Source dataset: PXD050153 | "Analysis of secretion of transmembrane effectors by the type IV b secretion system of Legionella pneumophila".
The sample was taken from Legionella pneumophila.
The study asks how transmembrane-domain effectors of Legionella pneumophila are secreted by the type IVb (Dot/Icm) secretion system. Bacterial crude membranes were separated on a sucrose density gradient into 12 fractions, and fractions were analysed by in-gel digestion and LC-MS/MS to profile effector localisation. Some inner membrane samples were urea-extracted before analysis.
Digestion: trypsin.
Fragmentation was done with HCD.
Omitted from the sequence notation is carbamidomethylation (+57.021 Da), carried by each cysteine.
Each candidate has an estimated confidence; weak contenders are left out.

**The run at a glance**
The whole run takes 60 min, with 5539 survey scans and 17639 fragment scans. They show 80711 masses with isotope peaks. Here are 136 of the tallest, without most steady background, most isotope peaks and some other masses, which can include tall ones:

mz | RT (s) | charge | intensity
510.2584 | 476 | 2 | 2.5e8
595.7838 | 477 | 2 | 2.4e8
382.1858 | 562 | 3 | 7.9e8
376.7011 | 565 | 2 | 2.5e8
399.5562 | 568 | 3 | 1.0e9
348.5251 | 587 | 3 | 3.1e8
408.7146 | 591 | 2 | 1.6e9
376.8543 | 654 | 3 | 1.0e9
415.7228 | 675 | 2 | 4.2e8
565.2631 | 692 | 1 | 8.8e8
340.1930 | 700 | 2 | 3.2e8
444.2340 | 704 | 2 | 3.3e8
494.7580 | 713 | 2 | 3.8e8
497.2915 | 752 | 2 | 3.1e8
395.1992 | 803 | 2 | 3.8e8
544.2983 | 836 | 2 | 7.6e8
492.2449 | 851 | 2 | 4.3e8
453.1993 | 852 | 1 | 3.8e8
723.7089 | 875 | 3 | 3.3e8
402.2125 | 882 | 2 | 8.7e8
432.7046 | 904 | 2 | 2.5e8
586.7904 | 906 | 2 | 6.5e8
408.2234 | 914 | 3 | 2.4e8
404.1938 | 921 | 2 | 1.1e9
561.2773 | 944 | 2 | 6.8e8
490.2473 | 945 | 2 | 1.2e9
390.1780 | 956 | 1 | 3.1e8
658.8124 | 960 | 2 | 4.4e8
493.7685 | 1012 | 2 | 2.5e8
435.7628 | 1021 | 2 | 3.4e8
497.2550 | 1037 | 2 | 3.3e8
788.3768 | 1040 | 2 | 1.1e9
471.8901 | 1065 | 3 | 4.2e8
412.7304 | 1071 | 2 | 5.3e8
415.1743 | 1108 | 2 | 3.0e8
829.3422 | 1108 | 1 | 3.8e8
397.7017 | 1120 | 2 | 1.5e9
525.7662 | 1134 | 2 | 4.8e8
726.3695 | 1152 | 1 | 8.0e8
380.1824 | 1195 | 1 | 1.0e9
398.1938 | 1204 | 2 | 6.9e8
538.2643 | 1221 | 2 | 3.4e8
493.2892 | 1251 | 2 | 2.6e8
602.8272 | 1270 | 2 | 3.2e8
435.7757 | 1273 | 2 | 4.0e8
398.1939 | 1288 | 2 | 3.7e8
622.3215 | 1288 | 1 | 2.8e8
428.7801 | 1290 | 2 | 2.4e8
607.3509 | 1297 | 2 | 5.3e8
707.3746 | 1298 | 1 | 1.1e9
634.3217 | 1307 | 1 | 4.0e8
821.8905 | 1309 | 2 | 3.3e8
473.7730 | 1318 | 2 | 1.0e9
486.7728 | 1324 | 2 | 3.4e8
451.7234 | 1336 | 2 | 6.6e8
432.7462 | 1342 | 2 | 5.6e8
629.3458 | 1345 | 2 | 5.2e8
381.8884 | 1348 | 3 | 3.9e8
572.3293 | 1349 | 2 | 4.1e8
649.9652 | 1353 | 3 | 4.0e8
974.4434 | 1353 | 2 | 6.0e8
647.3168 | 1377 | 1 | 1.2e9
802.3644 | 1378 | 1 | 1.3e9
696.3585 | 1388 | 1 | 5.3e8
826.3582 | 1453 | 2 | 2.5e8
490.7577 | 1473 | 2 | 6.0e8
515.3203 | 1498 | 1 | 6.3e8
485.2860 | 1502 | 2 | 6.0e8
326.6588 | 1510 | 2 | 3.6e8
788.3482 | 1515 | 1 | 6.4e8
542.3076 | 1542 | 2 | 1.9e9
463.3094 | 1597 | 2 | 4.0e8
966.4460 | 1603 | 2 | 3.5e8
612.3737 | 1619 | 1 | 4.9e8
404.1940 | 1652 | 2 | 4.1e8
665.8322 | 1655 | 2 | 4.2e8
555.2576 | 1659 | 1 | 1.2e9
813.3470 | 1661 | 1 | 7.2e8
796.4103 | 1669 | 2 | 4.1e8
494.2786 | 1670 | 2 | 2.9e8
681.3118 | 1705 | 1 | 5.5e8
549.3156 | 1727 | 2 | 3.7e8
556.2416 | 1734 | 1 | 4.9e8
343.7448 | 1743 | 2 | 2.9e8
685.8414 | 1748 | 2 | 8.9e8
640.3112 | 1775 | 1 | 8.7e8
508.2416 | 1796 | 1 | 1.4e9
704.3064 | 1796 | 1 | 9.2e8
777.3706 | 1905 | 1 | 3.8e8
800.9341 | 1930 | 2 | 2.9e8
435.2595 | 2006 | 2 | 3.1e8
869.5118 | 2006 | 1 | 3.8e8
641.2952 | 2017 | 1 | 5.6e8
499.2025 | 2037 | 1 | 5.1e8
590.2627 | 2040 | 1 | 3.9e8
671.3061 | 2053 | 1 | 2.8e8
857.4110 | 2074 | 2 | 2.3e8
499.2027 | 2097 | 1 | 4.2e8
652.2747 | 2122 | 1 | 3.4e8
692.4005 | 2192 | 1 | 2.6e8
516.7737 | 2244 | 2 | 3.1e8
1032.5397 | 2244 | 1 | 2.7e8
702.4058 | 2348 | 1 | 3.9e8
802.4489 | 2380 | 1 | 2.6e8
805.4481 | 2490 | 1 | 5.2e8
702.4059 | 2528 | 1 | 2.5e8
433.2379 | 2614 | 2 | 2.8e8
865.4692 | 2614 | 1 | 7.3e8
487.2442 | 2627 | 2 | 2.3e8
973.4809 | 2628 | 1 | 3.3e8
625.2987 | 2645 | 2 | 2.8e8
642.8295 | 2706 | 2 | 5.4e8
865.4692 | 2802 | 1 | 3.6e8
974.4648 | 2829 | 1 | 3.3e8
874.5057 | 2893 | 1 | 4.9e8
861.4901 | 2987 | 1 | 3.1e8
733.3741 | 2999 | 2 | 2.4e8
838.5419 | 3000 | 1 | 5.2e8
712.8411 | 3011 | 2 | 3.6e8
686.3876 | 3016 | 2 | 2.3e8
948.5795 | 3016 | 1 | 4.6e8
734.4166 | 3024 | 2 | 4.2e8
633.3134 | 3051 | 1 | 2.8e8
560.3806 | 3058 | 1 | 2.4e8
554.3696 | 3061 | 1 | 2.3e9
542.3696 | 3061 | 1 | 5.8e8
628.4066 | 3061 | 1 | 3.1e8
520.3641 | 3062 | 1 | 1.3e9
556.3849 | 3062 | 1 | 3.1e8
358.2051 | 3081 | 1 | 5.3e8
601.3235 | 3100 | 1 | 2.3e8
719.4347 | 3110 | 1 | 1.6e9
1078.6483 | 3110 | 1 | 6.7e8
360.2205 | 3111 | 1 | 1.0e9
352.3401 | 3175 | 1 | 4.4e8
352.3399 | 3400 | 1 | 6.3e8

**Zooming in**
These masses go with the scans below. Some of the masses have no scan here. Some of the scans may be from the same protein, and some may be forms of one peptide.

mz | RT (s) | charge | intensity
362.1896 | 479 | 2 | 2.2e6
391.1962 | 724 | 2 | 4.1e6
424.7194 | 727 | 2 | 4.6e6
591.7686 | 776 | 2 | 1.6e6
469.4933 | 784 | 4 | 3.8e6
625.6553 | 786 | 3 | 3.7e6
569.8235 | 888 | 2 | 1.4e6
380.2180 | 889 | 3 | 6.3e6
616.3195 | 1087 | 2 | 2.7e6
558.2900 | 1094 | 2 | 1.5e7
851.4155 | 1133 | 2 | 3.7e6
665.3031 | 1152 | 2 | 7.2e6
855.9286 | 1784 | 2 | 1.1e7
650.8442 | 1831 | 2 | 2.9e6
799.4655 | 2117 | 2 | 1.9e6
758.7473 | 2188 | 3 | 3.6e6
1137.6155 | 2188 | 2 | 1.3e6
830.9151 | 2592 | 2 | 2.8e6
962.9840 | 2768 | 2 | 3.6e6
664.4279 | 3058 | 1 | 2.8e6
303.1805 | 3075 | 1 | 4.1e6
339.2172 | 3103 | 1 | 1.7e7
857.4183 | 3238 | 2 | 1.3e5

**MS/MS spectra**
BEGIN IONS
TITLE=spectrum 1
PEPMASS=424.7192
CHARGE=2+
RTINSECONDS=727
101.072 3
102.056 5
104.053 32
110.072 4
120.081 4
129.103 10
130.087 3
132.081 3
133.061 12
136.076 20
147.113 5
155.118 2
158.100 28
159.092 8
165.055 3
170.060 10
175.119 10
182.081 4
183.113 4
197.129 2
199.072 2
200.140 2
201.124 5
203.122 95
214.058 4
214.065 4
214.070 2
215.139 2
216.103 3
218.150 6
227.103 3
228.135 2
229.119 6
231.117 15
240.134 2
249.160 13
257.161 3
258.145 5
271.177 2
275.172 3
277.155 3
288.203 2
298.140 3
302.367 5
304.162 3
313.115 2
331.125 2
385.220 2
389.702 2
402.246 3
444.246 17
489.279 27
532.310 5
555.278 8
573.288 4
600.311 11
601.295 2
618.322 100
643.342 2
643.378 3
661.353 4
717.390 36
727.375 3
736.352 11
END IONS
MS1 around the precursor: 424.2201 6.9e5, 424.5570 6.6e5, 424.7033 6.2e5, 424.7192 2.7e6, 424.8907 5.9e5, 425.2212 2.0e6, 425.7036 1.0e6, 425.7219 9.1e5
Ions assigned:
* 175.12 = y1
* 288.20 = y2
* 402.25 = y3
* 489.28 = y4
* 618.32 = y5
* 717.39 = y6
* 231.12 = b2
* 271.18 = y2-NH3
* 385.22 = y3-NH3
* 600.31 = y5-H2O
* 601.30 = y5-NH3
* 203.12 = a2
* 200.14 = internal NL-CO
* 201.12 = internal VE-CO
* 228.14 = internal NL
* 229.12 = internal VE
* 313.12 = internal ESN-H2O
* 331.13 = internal ESN
* 102.06 = E immonium
* 104.05 = M immonium
Candidates:
- MVESNLR (0.99)
Protein: Membrane-associated HD superfamily hydrolase (JBJ86_11815, A0AAN5PI07)

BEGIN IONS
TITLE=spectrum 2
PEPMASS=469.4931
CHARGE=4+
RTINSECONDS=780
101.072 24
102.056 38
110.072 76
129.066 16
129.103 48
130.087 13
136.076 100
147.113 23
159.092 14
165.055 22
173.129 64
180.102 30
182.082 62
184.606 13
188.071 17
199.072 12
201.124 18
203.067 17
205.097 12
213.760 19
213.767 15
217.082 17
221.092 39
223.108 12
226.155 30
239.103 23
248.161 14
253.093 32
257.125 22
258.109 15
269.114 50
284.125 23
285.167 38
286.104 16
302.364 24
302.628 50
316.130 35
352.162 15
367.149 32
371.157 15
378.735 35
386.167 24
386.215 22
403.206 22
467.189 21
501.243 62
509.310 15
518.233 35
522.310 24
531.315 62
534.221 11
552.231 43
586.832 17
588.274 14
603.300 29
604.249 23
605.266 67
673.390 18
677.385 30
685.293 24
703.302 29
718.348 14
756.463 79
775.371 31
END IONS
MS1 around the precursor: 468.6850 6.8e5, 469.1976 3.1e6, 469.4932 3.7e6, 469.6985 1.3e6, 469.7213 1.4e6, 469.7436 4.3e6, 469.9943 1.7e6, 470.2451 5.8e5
Ions assigned:
* 147.11 = y1
* 248.16 = y2
* 531.32 = y5
* 756.46 = y7
* 378.74 = y7^2
* 522.31 = y10^2
* 586.83 = y11^2
* 285.17 = b2
* 386.22 = b3
* 501.24 = b4
* 588.27 = b5
* 703.30 = b6
* 129.10 = y1-H2O
* 130.09 = y1-NH3
* 184.61 = b3-H2O^2
* 685.29 = b6-H2O
* 509.31 = internal PKPSV
* 101.07 = Q immonium
* 102.06 = E immonium
Candidates:
- RQTDSDESSLPKPSVTK (0.99)
Protein: Membrane-associated HD superfamily hydrolase (JBJ86_11815, A0AAN5PI07)

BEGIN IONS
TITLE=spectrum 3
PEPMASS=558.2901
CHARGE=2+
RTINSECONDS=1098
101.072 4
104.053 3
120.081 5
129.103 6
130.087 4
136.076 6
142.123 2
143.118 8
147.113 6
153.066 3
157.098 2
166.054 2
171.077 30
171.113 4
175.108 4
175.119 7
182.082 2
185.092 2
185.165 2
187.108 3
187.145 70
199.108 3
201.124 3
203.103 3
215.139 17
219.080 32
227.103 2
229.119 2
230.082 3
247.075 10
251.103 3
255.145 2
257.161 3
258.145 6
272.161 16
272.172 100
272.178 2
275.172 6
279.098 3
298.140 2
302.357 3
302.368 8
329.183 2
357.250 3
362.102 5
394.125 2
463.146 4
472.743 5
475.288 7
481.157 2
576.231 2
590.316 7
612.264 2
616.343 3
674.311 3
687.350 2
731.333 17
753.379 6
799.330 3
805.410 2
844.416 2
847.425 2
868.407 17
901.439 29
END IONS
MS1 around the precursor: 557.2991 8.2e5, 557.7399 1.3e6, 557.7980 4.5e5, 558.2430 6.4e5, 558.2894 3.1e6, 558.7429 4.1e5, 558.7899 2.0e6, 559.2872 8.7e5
Ions assigned:
* 175.12 = y1
* 272.17 = y2
* 674.31 = y6
* 731.33 = y7
* 901.44 = y9
* 215.14 = b2
* 272.16 = b3
* 255.15 = y2-NH3
* 187.15 = a2
* 143.12 = internal IG-CO
* 171.11 = internal IG
* 258.15 = internal LGS
Candidates:
- TIGLGSEADPR (0.99)
Protein: VWA domain-containing protein (JBK99_14025, A0A4Q5N8Q7)

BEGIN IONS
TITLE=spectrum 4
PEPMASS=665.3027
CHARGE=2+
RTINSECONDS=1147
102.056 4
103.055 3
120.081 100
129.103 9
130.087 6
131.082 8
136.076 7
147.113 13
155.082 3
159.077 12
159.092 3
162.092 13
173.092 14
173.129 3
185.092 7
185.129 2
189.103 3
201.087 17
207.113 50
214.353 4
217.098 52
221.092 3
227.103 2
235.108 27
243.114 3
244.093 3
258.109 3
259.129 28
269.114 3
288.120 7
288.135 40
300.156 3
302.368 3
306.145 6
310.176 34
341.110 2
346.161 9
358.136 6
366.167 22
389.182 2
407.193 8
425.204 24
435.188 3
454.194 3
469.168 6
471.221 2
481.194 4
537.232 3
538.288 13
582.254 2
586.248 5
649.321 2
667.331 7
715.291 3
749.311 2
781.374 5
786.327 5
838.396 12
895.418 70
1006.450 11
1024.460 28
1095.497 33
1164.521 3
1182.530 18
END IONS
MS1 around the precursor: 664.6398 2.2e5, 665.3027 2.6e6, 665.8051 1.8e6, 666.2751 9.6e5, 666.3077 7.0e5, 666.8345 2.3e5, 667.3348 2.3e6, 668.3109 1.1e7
Ions assigned:
* 147.11 = y1
* 310.18 = y2
* 425.20 = y3
* 538.29 = y4
* 667.33 = y5
* 781.37 = y6
* 838.40 = y7
* 895.42 = y8
* 1024.46 = y9
* 1095.50 = y10
* 1182.53 = y11
* 235.11 = b2
* 306.15 = b3
* 435.19 = b4
* 129.10 = y1-H2O
* 130.09 = y1-NH3
* 407.19 = y3-H2O
* 649.32 = y5-H2O
* 1006.45 = y9-H2O
* 1164.52 = y11-H2O
* 217.10 = b2-H2O
* 288.14 = b3-H2O
* 207.11 = a2
* 131.08 = internal SA-CO
* 159.08 = internal SA
* 173.09 = internal AE-CO
* 201.09 = internal AE
* 244.09 = internal NE
* 258.11 = internal AEG
* 288.12 = internal SAE
* 358.14 = internal EGGN
* 102.06 = E immonium
* 120.08 = F immonium
* 136.08 = Y immonium
Candidates:
- FSAEGGNEIDYK (0.99)
Protein: Small ribosomal subunit protein bS18 (rpsR, Q5ZV49)

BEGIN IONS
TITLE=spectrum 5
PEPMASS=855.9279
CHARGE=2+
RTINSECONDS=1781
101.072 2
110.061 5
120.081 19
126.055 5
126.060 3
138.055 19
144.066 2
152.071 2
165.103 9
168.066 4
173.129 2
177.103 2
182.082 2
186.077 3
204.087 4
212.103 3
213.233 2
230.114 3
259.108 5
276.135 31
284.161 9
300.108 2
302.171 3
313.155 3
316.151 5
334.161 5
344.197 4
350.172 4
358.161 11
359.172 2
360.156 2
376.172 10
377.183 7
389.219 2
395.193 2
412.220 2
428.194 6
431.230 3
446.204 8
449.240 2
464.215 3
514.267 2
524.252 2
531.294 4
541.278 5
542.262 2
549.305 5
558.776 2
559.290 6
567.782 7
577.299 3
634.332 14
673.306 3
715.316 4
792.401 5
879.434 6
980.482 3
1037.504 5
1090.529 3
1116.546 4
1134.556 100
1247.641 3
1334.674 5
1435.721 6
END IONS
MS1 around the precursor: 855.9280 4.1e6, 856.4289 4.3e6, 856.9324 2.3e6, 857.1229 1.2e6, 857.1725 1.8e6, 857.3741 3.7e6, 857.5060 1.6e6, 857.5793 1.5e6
Ions assigned:
* 634.33 = y6
* 792.40 = y8
* 879.43 = y9
* 980.48 = y10
* 1037.50 = y11
* 1134.56 = y12
* 567.78 = y12^2
* 1247.64 = y13
* 1334.67 = y14
* 1435.72 = y15
* 276.14 = b2
* 377.18 = b3
* 464.22 = b4
* 577.30 = b5
* 1116.55 = y12-H2O
* 558.78 = y12-H2O^2
* 259.11 = b2-NH3
* 359.17 = b3-H2O
* 360.16 = b3-NH3
* 446.20 = b4-H2O
* 559.29 = b5-H2O
* 549.31 = a5
* 212.10 = internal QT-H2O
* 230.11 = internal QT
* 284.16 = internal TSL-H2O
* 302.17 = internal TSL
* 101.07 = Q immonium
* 120.08 = F immonium
Candidates:
- FQTSLPGTSGTPGFTGR (0.99)
Protein: Porin family protein (JBJ86_06135, A0AAN5PIP3)

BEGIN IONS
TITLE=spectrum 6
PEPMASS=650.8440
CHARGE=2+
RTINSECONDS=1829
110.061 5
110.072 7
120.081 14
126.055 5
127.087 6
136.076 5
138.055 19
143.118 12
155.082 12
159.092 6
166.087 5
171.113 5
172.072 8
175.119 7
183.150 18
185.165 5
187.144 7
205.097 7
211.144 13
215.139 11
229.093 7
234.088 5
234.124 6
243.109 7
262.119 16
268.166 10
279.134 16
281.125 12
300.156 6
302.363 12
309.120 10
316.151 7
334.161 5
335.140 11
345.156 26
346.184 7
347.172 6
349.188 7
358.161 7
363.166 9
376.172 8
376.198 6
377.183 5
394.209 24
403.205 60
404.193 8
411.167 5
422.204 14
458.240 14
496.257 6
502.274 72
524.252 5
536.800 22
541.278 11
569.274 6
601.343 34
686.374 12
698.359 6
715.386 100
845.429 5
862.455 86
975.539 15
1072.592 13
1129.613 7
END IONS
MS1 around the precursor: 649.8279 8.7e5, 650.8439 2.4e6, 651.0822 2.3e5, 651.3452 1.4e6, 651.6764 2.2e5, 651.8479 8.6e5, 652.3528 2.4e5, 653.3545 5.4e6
Ions assigned:
* 175.12 = y1
* 346.18 = y3
* 403.21 = y4
* 502.27 = y5
* 601.34 = y6
* 715.39 = y7
* 862.46 = y8
* 975.54 = y9
* 1072.59 = y10
* 536.80 = y10^2
* 1129.61 = y11
* 172.07 = b2
* 229.09 = b3
* 698.36 = y7-NH3
* 845.43 = y8-NH3
* 309.12 = b4-NH3
* 422.20 = b5-NH3
* 569.27 = b6-NH3
* 127.09 = internal GP-CO
* 155.08 = internal GP
* 183.15 = internal PL-CO
* 211.14 = internal PL
* 234.12 = internal FN-CO
* 262.12 = internal FN
* 268.17 = internal GPL
* 120.08 = F immonium
Candidates:
- GNGPLFNVVGGNR (0.99)
Protein: Membrane-associated HD superfamily hydrolase (JBJ86_11815, A0AAN5PI07)

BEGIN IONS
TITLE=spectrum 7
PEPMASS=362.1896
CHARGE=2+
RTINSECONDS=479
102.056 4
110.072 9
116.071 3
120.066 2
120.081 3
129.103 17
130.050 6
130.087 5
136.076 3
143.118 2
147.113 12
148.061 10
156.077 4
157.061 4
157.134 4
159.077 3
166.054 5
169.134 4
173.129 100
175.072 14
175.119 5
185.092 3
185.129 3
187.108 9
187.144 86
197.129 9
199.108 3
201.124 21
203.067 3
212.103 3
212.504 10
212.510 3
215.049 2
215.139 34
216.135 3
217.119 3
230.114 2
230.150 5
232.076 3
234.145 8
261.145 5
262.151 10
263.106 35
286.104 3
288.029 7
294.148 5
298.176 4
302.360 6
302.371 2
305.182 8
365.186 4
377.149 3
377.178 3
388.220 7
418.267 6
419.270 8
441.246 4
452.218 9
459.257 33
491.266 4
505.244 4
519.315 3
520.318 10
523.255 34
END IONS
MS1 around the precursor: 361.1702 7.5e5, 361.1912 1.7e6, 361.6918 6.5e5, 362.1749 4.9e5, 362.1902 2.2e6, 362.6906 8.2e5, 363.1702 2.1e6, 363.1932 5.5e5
Ions assigned:
* 147.11 = y1
* 294.15 = y2
* 365.19 = y3
* 452.22 = y4
* 523.26 = y5
* 201.12 = b2
* 129.10 = y1-H2O
* 130.09 = y1-NH3
* 230.15 = y2-CH4SO
* 388.22 = y4-CH4SO
* 459.26 = y5-CH4SO
* 505.24 = y5-H2O
* 173.13 = a2
* 212.10 = internal ASA-H2O
* 230.11 = internal ASA
* 377.15 = internal ASAM[Oxidation]
Candidates:
- SLASAM[Oxidation]K (0.99)
Protein: Membrane-associated HD superfamily hydrolase (JBJ86_11815, A0AAN5PI07)

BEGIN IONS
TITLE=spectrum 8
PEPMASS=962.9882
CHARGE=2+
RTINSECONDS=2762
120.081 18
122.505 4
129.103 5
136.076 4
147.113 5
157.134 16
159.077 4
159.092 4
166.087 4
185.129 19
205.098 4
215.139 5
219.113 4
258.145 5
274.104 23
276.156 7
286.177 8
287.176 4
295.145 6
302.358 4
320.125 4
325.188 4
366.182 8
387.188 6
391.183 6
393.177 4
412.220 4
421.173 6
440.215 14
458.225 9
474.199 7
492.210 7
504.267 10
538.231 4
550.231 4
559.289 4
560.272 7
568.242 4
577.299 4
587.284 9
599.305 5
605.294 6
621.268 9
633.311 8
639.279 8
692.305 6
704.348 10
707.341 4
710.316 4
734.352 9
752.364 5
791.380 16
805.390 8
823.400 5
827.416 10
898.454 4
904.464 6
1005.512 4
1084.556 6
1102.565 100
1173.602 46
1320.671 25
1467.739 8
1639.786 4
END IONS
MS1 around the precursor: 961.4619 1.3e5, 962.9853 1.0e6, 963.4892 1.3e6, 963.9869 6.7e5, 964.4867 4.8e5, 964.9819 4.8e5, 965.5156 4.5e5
Ions assigned:
* 147.11 = y1
* 276.16 = y2
* 391.18 = y3
* 504.27 = y4
* 633.31 = y5
* 704.35 = y6
* 791.38 = y7
* 904.46 = y8
* 1005.51 = y9
* 1102.57 = y10
* 1173.60 = y11
* 1320.67 = y12
* 1467.74 = y13
* 1639.79 = y15
* 185.13 = b2
* 286.18 = b3
* 458.23 = b5
* 605.29 = b6
* 752.36 = b7
* 823.40 = b8
* 129.10 = y1-H2O
* 258.15 = y2-H2O
* 1084.56 = y10-H2O
* 325.19 = b4-H2O
* 440.22 = b5-H2O
* 587.28 = b6-H2O
* 734.35 = b7-H2O
* 805.39 = b8-H2O
* 157.13 = a2
* 577.30 = a6
* 159.08 = internal TG
* 215.14 = internal LT
* 219.11 = internal FA
* 274.10 = internal TGD
* 295.15 = internal FF
* 320.13 = internal GDF
* 366.18 = internal FFA
* 387.19 = internal LTGD
* 421.17 = internal TGDF
* 599.31 = internal PTLSAE
* 120.08 = F immonium
Candidates:
- ALTGDFFAPTLSAELDEK (0.99)
Protein: VWA domain-containing protein (JBK99_14025, A0A4Q5N8Q7)

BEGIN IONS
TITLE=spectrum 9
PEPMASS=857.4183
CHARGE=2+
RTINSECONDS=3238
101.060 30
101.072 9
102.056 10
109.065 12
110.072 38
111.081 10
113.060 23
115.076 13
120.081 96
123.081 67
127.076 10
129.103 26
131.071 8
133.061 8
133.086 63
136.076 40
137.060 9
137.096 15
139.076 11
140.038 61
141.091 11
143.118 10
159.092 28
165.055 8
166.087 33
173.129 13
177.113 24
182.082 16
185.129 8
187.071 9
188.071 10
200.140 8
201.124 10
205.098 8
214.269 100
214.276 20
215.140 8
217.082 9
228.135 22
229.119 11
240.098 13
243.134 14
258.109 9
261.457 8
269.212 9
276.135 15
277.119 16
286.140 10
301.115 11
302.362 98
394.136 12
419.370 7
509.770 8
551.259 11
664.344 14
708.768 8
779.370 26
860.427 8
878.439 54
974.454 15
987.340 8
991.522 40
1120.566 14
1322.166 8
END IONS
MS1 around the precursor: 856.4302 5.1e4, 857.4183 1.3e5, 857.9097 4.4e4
Ions assigned: none made
Candidates: none found

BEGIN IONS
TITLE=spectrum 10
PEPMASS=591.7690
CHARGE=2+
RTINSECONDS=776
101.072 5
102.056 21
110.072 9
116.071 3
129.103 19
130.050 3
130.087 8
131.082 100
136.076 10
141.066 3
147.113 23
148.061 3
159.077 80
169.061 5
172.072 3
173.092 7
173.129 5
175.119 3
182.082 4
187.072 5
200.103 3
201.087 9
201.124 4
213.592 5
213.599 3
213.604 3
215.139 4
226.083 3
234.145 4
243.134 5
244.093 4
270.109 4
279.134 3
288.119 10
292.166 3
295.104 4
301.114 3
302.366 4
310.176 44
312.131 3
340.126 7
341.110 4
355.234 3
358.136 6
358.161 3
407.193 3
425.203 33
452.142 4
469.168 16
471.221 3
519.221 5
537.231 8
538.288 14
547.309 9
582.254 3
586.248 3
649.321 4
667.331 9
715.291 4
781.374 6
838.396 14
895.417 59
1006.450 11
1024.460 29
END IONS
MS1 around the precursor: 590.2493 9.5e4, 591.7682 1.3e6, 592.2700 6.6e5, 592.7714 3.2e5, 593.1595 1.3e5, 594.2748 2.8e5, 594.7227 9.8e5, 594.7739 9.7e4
Compared with scan 4, the neutral mass is about 147.07 Da lighter. Shared peaks include that scan's y2, y3, y4, y5, y6, y7, y8 and y9. Shifted by that mass: scan 4's b3 to 159.08 (b2 here), b4 to 288.12 (b3 here).
Ions assigned:
* 147.11 = y1
* 310.18 = y2
* 425.20 = y3
* 538.29 = y4
* 667.33 = y5
* 781.37 = y6
* 838.40 = y7
* 895.42 = y8
* 1024.46 = y9
* 159.08 = b2
* 288.12 = b3
* 129.10 = y1-H2O
* 130.09 = y1-NH3
* 292.17 = y2-H2O
* 407.19 = y3-H2O
* 649.32 = y5-H2O
* 1006.45 = y9-H2O
* 141.07 = b2-H2O
* 270.11 = b3-H2O
* 131.08 = a2
* 169.06 = internal EG-H2O
* 172.07 = internal GN
* 173.09 = internal AE-CO
* 187.07 = internal EG
* 201.09 = internal AE
* 215.14 = internal EI-CO
* 226.08 = internal NE-H2O
* 243.13 = internal EI
* 244.09 = internal NE
* 301.11 = internal GNE
* 358.14 = internal EGGN
* 358.16 = internal EID
* 102.06 = E immonium
* 136.08 = Y immonium
Candidates:
- SAEGGNEIDYK (0.99)
Protein: Small ribosomal subunit protein bS18 (rpsR, Q5ZV49)

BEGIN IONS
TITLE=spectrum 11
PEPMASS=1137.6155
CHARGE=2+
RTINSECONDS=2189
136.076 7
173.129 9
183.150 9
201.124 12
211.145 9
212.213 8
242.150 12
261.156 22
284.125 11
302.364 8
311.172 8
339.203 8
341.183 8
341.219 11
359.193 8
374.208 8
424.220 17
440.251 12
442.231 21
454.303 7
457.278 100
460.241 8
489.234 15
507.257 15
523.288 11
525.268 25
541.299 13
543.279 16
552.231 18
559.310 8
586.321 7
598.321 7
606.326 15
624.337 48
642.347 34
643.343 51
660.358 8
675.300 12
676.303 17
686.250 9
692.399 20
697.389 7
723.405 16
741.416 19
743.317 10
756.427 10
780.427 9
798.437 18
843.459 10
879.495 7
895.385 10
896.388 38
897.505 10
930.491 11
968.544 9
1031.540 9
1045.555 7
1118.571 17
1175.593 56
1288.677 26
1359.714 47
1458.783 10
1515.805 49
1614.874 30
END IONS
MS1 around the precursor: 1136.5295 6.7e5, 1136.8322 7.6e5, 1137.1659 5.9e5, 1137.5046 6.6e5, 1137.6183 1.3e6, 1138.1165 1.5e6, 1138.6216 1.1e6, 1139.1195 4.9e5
Ions assigned:
* 261.16 = y2
* 457.28 = y4
* 586.32 = y5
* 643.34 = y6
* 756.43 = y7
* 843.46 = y8
* 930.49 = y9
* 1031.54 = y10
* 1118.57 = y11
* 1175.59 = y12
* 1288.68 = y13
* 1359.71 = y14
* 1458.78 = y15
* 1515.81 = y16
* 1614.87 = y17
* 201.12 = b2
* 359.19 = b4
* 460.24 = b5
* 660.36 = b7
* 440.25 = y4-NH3
* 341.18 = b4-H2O
* 442.23 = b5-H2O
* 543.28 = b6-H2O
* 642.35 = b7-H2O
* 741.42 = b8-H2O
* 798.44 = b9-H2O
* 897.51 = b10-H2O
* 968.54 = b11-H2O
* 173.13 = a2
* 242.15 = internal AIG
* 284.13 = internal GEP
* 311.17 = internal PVN
* 341.22 = internal GVAI
Candidates:
- TVGTTTVVGVAIGSTSSIGEPVNK (0.98)
Protein: Porin family protein (JBJ86_06135, A0AAN5PIP3)

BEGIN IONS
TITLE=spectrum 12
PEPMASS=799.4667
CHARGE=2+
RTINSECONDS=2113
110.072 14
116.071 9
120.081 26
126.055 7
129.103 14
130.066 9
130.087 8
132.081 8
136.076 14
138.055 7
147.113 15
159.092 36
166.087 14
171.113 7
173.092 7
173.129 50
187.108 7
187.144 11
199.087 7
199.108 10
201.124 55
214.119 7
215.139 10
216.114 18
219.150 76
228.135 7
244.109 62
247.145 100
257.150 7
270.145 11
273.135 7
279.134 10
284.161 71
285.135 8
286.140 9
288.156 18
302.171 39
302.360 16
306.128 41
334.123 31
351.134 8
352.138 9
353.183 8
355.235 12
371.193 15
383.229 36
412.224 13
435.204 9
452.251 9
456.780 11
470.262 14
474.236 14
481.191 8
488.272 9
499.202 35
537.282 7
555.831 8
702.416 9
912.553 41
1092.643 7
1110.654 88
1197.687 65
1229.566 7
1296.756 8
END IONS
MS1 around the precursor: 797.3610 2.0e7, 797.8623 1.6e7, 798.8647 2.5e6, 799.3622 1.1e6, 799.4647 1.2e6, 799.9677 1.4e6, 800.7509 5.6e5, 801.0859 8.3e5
Ions assigned:
* 147.11 = y1
* 702.42 = y7
* 912.55 = y9
* 456.78 = y9^2
* 1110.65 = y11
* 555.83 = y11^2
* 1197.69 = y12
* 1296.76 = y13
* 201.12 = b2
* 302.17 = b3
* 488.27 = b5
* 129.10 = y1-H2O
* 130.09 = y1-NH3
* 1092.64 = y11-H2O
* 284.16 = b3-H2O
* 383.23 = b4-H2O
* 470.26 = b5-H2O
* 173.13 = a2
* 171.11 = internal VA
* 187.11 = internal VS
* 187.14 = internal LT-CO
* 199.11 = internal PT
* 215.14 = internal LT
* 228.14 = internal IN
* 270.15 = internal TVS-H2O
* 286.14 = internal SPT
* 288.16 = internal TVS
Candidates:
- SLTVSPTPINALSVAK (0.90)
Protein: Membrane-associated HD superfamily hydrolase (JBJ86_11815, A0AAN5PI07)

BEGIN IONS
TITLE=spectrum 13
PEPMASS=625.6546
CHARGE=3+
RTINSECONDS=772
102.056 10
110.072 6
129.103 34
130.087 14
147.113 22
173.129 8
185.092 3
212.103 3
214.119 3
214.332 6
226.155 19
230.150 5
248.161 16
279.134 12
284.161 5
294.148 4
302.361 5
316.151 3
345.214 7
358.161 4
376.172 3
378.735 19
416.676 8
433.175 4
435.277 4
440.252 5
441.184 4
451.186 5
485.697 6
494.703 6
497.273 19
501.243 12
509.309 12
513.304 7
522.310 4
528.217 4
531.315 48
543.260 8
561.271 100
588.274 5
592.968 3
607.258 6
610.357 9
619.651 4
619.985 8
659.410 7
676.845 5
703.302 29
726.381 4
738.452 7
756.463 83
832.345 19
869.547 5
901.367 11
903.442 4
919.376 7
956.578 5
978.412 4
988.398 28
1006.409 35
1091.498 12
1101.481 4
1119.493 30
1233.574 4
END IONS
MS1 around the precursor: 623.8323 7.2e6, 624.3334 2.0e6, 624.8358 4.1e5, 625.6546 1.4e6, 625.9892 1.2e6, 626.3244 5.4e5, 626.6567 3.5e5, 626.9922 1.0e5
Same neutral mass as scan 2, at another charge and at about the same time. Shared peaks include that scan's b5, b6, y1, y2, y5, y7, y7^2 and y10^2.
Ions assigned:
* 147.11 = y1
* 248.16 = y2
* 531.32 = y5
* 659.41 = y6
* 756.46 = y7
* 378.74 = y7^2
* 869.55 = y8
* 435.28 = y8^2
* 956.58 = y9
* 522.31 = y10^2
* 501.24 = b4
* 588.27 = b5
* 703.30 = b6
* 832.35 = b7
* 416.68 = b7^2
* 919.38 = b8
* 1006.41 = b9
* 1119.49 = b10
* 129.10 = y1-H2O
* 130.09 = y1-NH3
* 230.15 = y2-H2O
* 513.30 = y5-H2O
* 738.45 = y7-H2O
* 901.37 = b8-H2O
* 451.19 = b8-H2O^2
* 988.40 = b9-H2O
* 494.70 = b9-H2O^2
* 1101.48 = b10-H2O
* 978.41 = a9
* 1091.50 = a10
* 619.65 = p-H2O^3
* 619.99 = p-NH3^3
* 185.09 = internal PS
* 226.16 = internal PK
* 284.16 = internal PSV
* 509.31 = internal PKPSV
* 610.36 = internal PKPSVT
* 102.06 = E immonium
Candidates:
- RQTDSDESSLPKPSVTK (0.99)
Protein: Membrane-associated HD superfamily hydrolase (JBJ86_11815, A0AAN5PI07)

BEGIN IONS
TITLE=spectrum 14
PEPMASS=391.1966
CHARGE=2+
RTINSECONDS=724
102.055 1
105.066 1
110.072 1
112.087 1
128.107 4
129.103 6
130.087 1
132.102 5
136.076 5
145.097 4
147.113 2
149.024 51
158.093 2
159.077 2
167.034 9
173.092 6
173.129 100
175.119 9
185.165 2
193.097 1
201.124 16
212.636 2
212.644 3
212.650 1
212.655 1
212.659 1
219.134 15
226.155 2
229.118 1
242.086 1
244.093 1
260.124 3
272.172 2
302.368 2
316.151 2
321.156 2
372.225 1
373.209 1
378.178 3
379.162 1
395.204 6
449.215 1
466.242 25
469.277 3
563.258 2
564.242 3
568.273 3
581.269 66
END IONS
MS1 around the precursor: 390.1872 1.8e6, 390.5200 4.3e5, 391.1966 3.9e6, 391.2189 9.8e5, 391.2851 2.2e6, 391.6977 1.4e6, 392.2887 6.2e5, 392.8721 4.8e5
Ions assigned:
* 175.12 = y1
* 395.20 = y3
* 466.24 = y4
* 581.27 = y5
* 201.12 = b2
* 316.15 = b3
* 158.09 = y1-NH3
* 321.16 = y2-NH3
* 378.18 = y3-NH3
* 449.22 = y4-NH3
* 563.26 = y5-H2O
* 564.24 = y5-NH3
* 173.13 = a2
* 229.12 = internal ID
* 244.09 = internal DAG
* 112.09 = R-NH3 immonium
* 136.08 = Y immonium
Candidates:
- SIDAGYR (0.95)
Protein: Porin family protein (JBJ86_06135, A0AAN5PIP3)

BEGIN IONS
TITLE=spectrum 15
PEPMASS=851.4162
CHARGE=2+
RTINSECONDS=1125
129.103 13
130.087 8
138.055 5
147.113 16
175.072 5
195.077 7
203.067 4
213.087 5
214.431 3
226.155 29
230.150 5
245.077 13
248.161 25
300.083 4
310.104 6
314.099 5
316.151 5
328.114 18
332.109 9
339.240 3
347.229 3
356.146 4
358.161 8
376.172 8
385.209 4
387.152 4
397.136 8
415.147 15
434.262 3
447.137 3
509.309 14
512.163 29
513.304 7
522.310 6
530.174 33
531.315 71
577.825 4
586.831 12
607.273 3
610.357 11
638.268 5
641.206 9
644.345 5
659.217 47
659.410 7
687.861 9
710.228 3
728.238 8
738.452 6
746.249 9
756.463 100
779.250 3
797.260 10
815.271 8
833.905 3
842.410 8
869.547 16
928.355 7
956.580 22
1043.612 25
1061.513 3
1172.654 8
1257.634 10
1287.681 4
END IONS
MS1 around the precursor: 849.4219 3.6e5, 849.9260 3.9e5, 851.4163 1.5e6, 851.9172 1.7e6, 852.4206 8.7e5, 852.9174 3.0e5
Compared with scan 13, the neutral mass is about 173.12 Da lighter. Shared peaks include scan 13's y1, y2, y5, y6, y7, y8, y9 and y10^2. Moved by the same mass: scan 13's b4 to 328.11 (b3 here), b5 to 415.15 (b4 here), b6 to 530.17 (b5 here), b7 to 659.22 (b6 here), b8 to 746.25 (b7 here).
Ions assigned:
* 147.11 = y1
* 248.16 = y2
* 347.23 = y3
* 434.26 = y4
* 531.32 = y5
* 659.41 = y6
* 756.46 = y7
* 869.55 = y8
* 956.58 = y9
* 1043.61 = y10
* 522.31 = y10^2
* 1172.65 = y11
* 586.83 = y11^2
* 1287.68 = y12
* 644.35 = y12^2
* 687.86 = y13^2
* 213.09 = b2
* 328.11 = b3
* 415.15 = b4
* 530.17 = b5
* 659.22 = b6
* 746.25 = b7
* 129.10 = y1-H2O
* 130.09 = y1-NH3
* 230.15 = y2-H2O
* 513.30 = y5-H2O
* 738.45 = y7-H2O
* 577.83 = y11-H2O^2
* 195.08 = b2-H2O
* 310.10 = b3-H2O
* 397.14 = b4-H2O
* 512.16 = b5-H2O
* 641.21 = b6-H2O
* 728.24 = b7-H2O
* 815.27 = b8-H2O
* 928.36 = b9-H2O
* 387.15 = a4
* 842.41 = p-H2O^2
* 175.07 = internal SS
* 203.07 = internal DS
* 226.16 = internal PK
* 245.08 = internal DE
* 314.10 = internal SDE-H2O
* 332.11 = internal SDE
* 339.24 = internal LPK
* 385.21 = internal SSLP
* 447.14 = internal DSDE
* 509.31 = internal PKPSV
* 610.36 = internal PKPSVT
Candidates:
- [Gln->pyro-Glu]-QTDSDESSLPKPSVTK (0.99)
Protein: Membrane-associated HD superfamily hydrolase (JBJ86_11815, A0AAN5PI07)

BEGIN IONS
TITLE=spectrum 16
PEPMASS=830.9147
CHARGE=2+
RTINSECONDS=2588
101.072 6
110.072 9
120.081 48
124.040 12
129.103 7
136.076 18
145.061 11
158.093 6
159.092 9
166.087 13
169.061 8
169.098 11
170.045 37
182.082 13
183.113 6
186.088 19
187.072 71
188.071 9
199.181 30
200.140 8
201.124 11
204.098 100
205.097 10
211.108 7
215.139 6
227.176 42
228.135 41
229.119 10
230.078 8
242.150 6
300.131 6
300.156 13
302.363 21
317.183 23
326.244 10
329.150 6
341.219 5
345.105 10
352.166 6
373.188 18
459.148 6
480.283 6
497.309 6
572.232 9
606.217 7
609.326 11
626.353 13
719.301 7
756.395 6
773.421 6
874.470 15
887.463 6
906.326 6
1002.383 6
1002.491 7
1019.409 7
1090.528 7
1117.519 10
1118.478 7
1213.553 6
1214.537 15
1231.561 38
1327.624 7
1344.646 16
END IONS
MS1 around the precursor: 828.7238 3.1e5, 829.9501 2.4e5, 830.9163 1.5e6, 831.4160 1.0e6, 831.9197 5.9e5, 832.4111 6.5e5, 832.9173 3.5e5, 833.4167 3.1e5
Ions assigned:
* 204.10 = y2
* 317.18 = y3
* 227.18 = b2
* 326.24 = b3
* 497.31 = b5
* 626.35 = b6
* 773.42 = b7
* 887.46 = b8
* 1002.49 = b9
* 1117.52 = b10
* 1231.56 = b11
* 1344.65 = b12
* 186.09 = y2-H2O
* 187.07 = y2-NH3
* 300.16 = y3-NH3
* 480.28 = b5-NH3
* 609.33 = b6-NH3
* 756.40 = b7-NH3
* 1213.55 = b11-H2O
* 1214.54 = b11-NH3
* 1327.62 = b12-NH3
* 199.18 = a2
* 200.14 = internal NI-CO
* 228.14 = internal NI
* 230.08 = internal ND
* 341.22 = internal NII
* 345.11 = internal NDD
* 459.15 = internal NDDN
* 120.08 = F immonium
Candidates:
- LLVGNEFNDDNIINA (0.99)
Protein: Membrane-associated HD superfamily hydrolase (JBJ86_11815, A0AAN5PI07)

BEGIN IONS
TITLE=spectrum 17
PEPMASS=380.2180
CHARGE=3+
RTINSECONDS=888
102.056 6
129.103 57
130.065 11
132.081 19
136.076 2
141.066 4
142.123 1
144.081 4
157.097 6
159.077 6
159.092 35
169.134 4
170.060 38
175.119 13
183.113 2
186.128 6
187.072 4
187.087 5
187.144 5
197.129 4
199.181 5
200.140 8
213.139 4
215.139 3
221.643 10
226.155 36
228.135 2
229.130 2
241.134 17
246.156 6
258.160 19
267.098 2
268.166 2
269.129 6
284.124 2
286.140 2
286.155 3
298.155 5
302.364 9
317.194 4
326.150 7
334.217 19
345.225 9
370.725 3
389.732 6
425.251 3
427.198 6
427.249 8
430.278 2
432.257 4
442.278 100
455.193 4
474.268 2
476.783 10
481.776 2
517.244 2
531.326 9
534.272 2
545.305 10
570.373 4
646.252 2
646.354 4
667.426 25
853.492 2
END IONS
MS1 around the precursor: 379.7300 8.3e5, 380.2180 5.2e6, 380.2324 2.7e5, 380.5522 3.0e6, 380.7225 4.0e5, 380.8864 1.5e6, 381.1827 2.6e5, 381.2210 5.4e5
Ions assigned:
* 175.12 = y1
* 246.16 = y2
* 345.23 = y3
* 442.28 = y4
* 221.64 = y4^2
* 570.37 = y5
* 667.43 = y6
* 334.22 = y6^2
* 853.49 = y8
* 427.25 = y8^2
* 476.78 = y9^2
* 286.16 = b2
* 229.13 = y2-NH3
* 425.25 = y4-NH3
* 389.73 = y7-H2O^2
* 258.16 = a2
* 129.10 = internal VG-CO
* 157.10 = internal VG
* 159.08 = internal GE-CO
* 169.13 = internal PV-CO
* 187.07 = internal GE
* 197.13 = internal PV
* 226.16 = internal PK
* 268.17 = internal PVA
* 284.12 = internal GEP
* 286.14 = internal VGE
* 102.06 = E immonium
* 159.09 = W immonium
Candidates:
- WVGEPKPVAR (0.99)
Protein: VWA domain-containing protein (JBK99_14025, A0A4Q5N8Q7)

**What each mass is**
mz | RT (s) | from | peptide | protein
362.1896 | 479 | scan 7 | SLASAM[Oxidation]K | Membrane-associated HD superfamily hydrolase (A0AAN5PI07)
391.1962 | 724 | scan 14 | SIDAGYR | Porin family protein (A0AAN5PIP3)
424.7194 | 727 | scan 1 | MVESNLR | Membrane-associated HD superfamily hydrolase (A0AAN5PI07)
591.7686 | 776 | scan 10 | SAEGGNEIDYK | rpsR
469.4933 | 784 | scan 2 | RQTDSDESSLPKPSVTK | Membrane-associated HD superfamily hydrolase (A0AAN5PI07)
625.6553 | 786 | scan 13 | RQTDSDESSLPKPSVTK | Membrane-associated HD superfamily hydrolase (A0AAN5PI07)
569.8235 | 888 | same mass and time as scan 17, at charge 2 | WVGEPKPVAR | VWA domain-containing protein (A0A4Q5N8Q7)
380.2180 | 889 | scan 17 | WVGEPKPVAR | VWA domain-containing protein (A0A4Q5N8Q7)
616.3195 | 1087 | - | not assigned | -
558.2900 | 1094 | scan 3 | TIGLGSEADPR | VWA domain-containing protein (A0A4Q5N8Q7)
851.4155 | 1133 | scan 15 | [Gln->pyro-Glu]-QTDSDESSLPKPSVTK | Membrane-associated HD superfamily hydrolase (A0AAN5PI07)
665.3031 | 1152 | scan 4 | FSAEGGNEIDYK | rpsR
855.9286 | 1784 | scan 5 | FQTSLPGTSGTPGFTGR | Porin family protein (A0AAN5PIP3)
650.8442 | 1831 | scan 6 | GNGPLFNVVGGNR | Membrane-associated HD superfamily hydrolase (A0AAN5PI07)
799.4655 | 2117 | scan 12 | SLTVSPTPINALSVAK | Membrane-associated HD superfamily hydrolase (A0AAN5PI07)
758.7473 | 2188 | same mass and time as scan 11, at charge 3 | TVGTTTVVGVAIGSTSSIGEPVNK | Porin family protein (A0AAN5PIP3)
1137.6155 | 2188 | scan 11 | TVGTTTVVGVAIGSTSSIGEPVNK | Porin family protein (A0AAN5PIP3)
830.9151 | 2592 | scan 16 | LLVGNEFNDDNIINA | Membrane-associated HD superfamily hydrolase (A0AAN5PI07)
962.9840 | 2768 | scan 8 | ALTGDFFAPTLSAELDEK | VWA domain-containing protein (A0A4Q5N8Q7)
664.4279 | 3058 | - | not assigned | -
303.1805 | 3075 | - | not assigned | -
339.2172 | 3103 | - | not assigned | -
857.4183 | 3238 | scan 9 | not assigned | -

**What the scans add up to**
- Scans 1, 2, 6, 7, 12, 13, 15 and 16: 7 peptides of Membrane-associated HD superfamily hydrolase (JBJ86_11815, A0AAN5PI07). These scans cover residues 44-50, 117-133, 179-193, 255-267, 271-286 and 501-507 of its 507 residues.
- Scans 3, 8 and 17: 3 peptides of VWA domain-containing protein (JBK99_14025, A0A4Q5N8Q7). These scans cover residues 86-95 and 236-264 of its 352 residues.
- Scans 4 and 10: 2 peptides of Small ribosomal subunit protein bS18 (rpsR, Q5ZV49). These scans cover residues 13-24 of its 75 residues.
- Scans 5, 11 and 14: 3 peptides of Porin family protein (JBJ86_06135, A0AAN5PIP3). These scans cover residues 102-118, 171-194 and 215-221 of its 264 residues.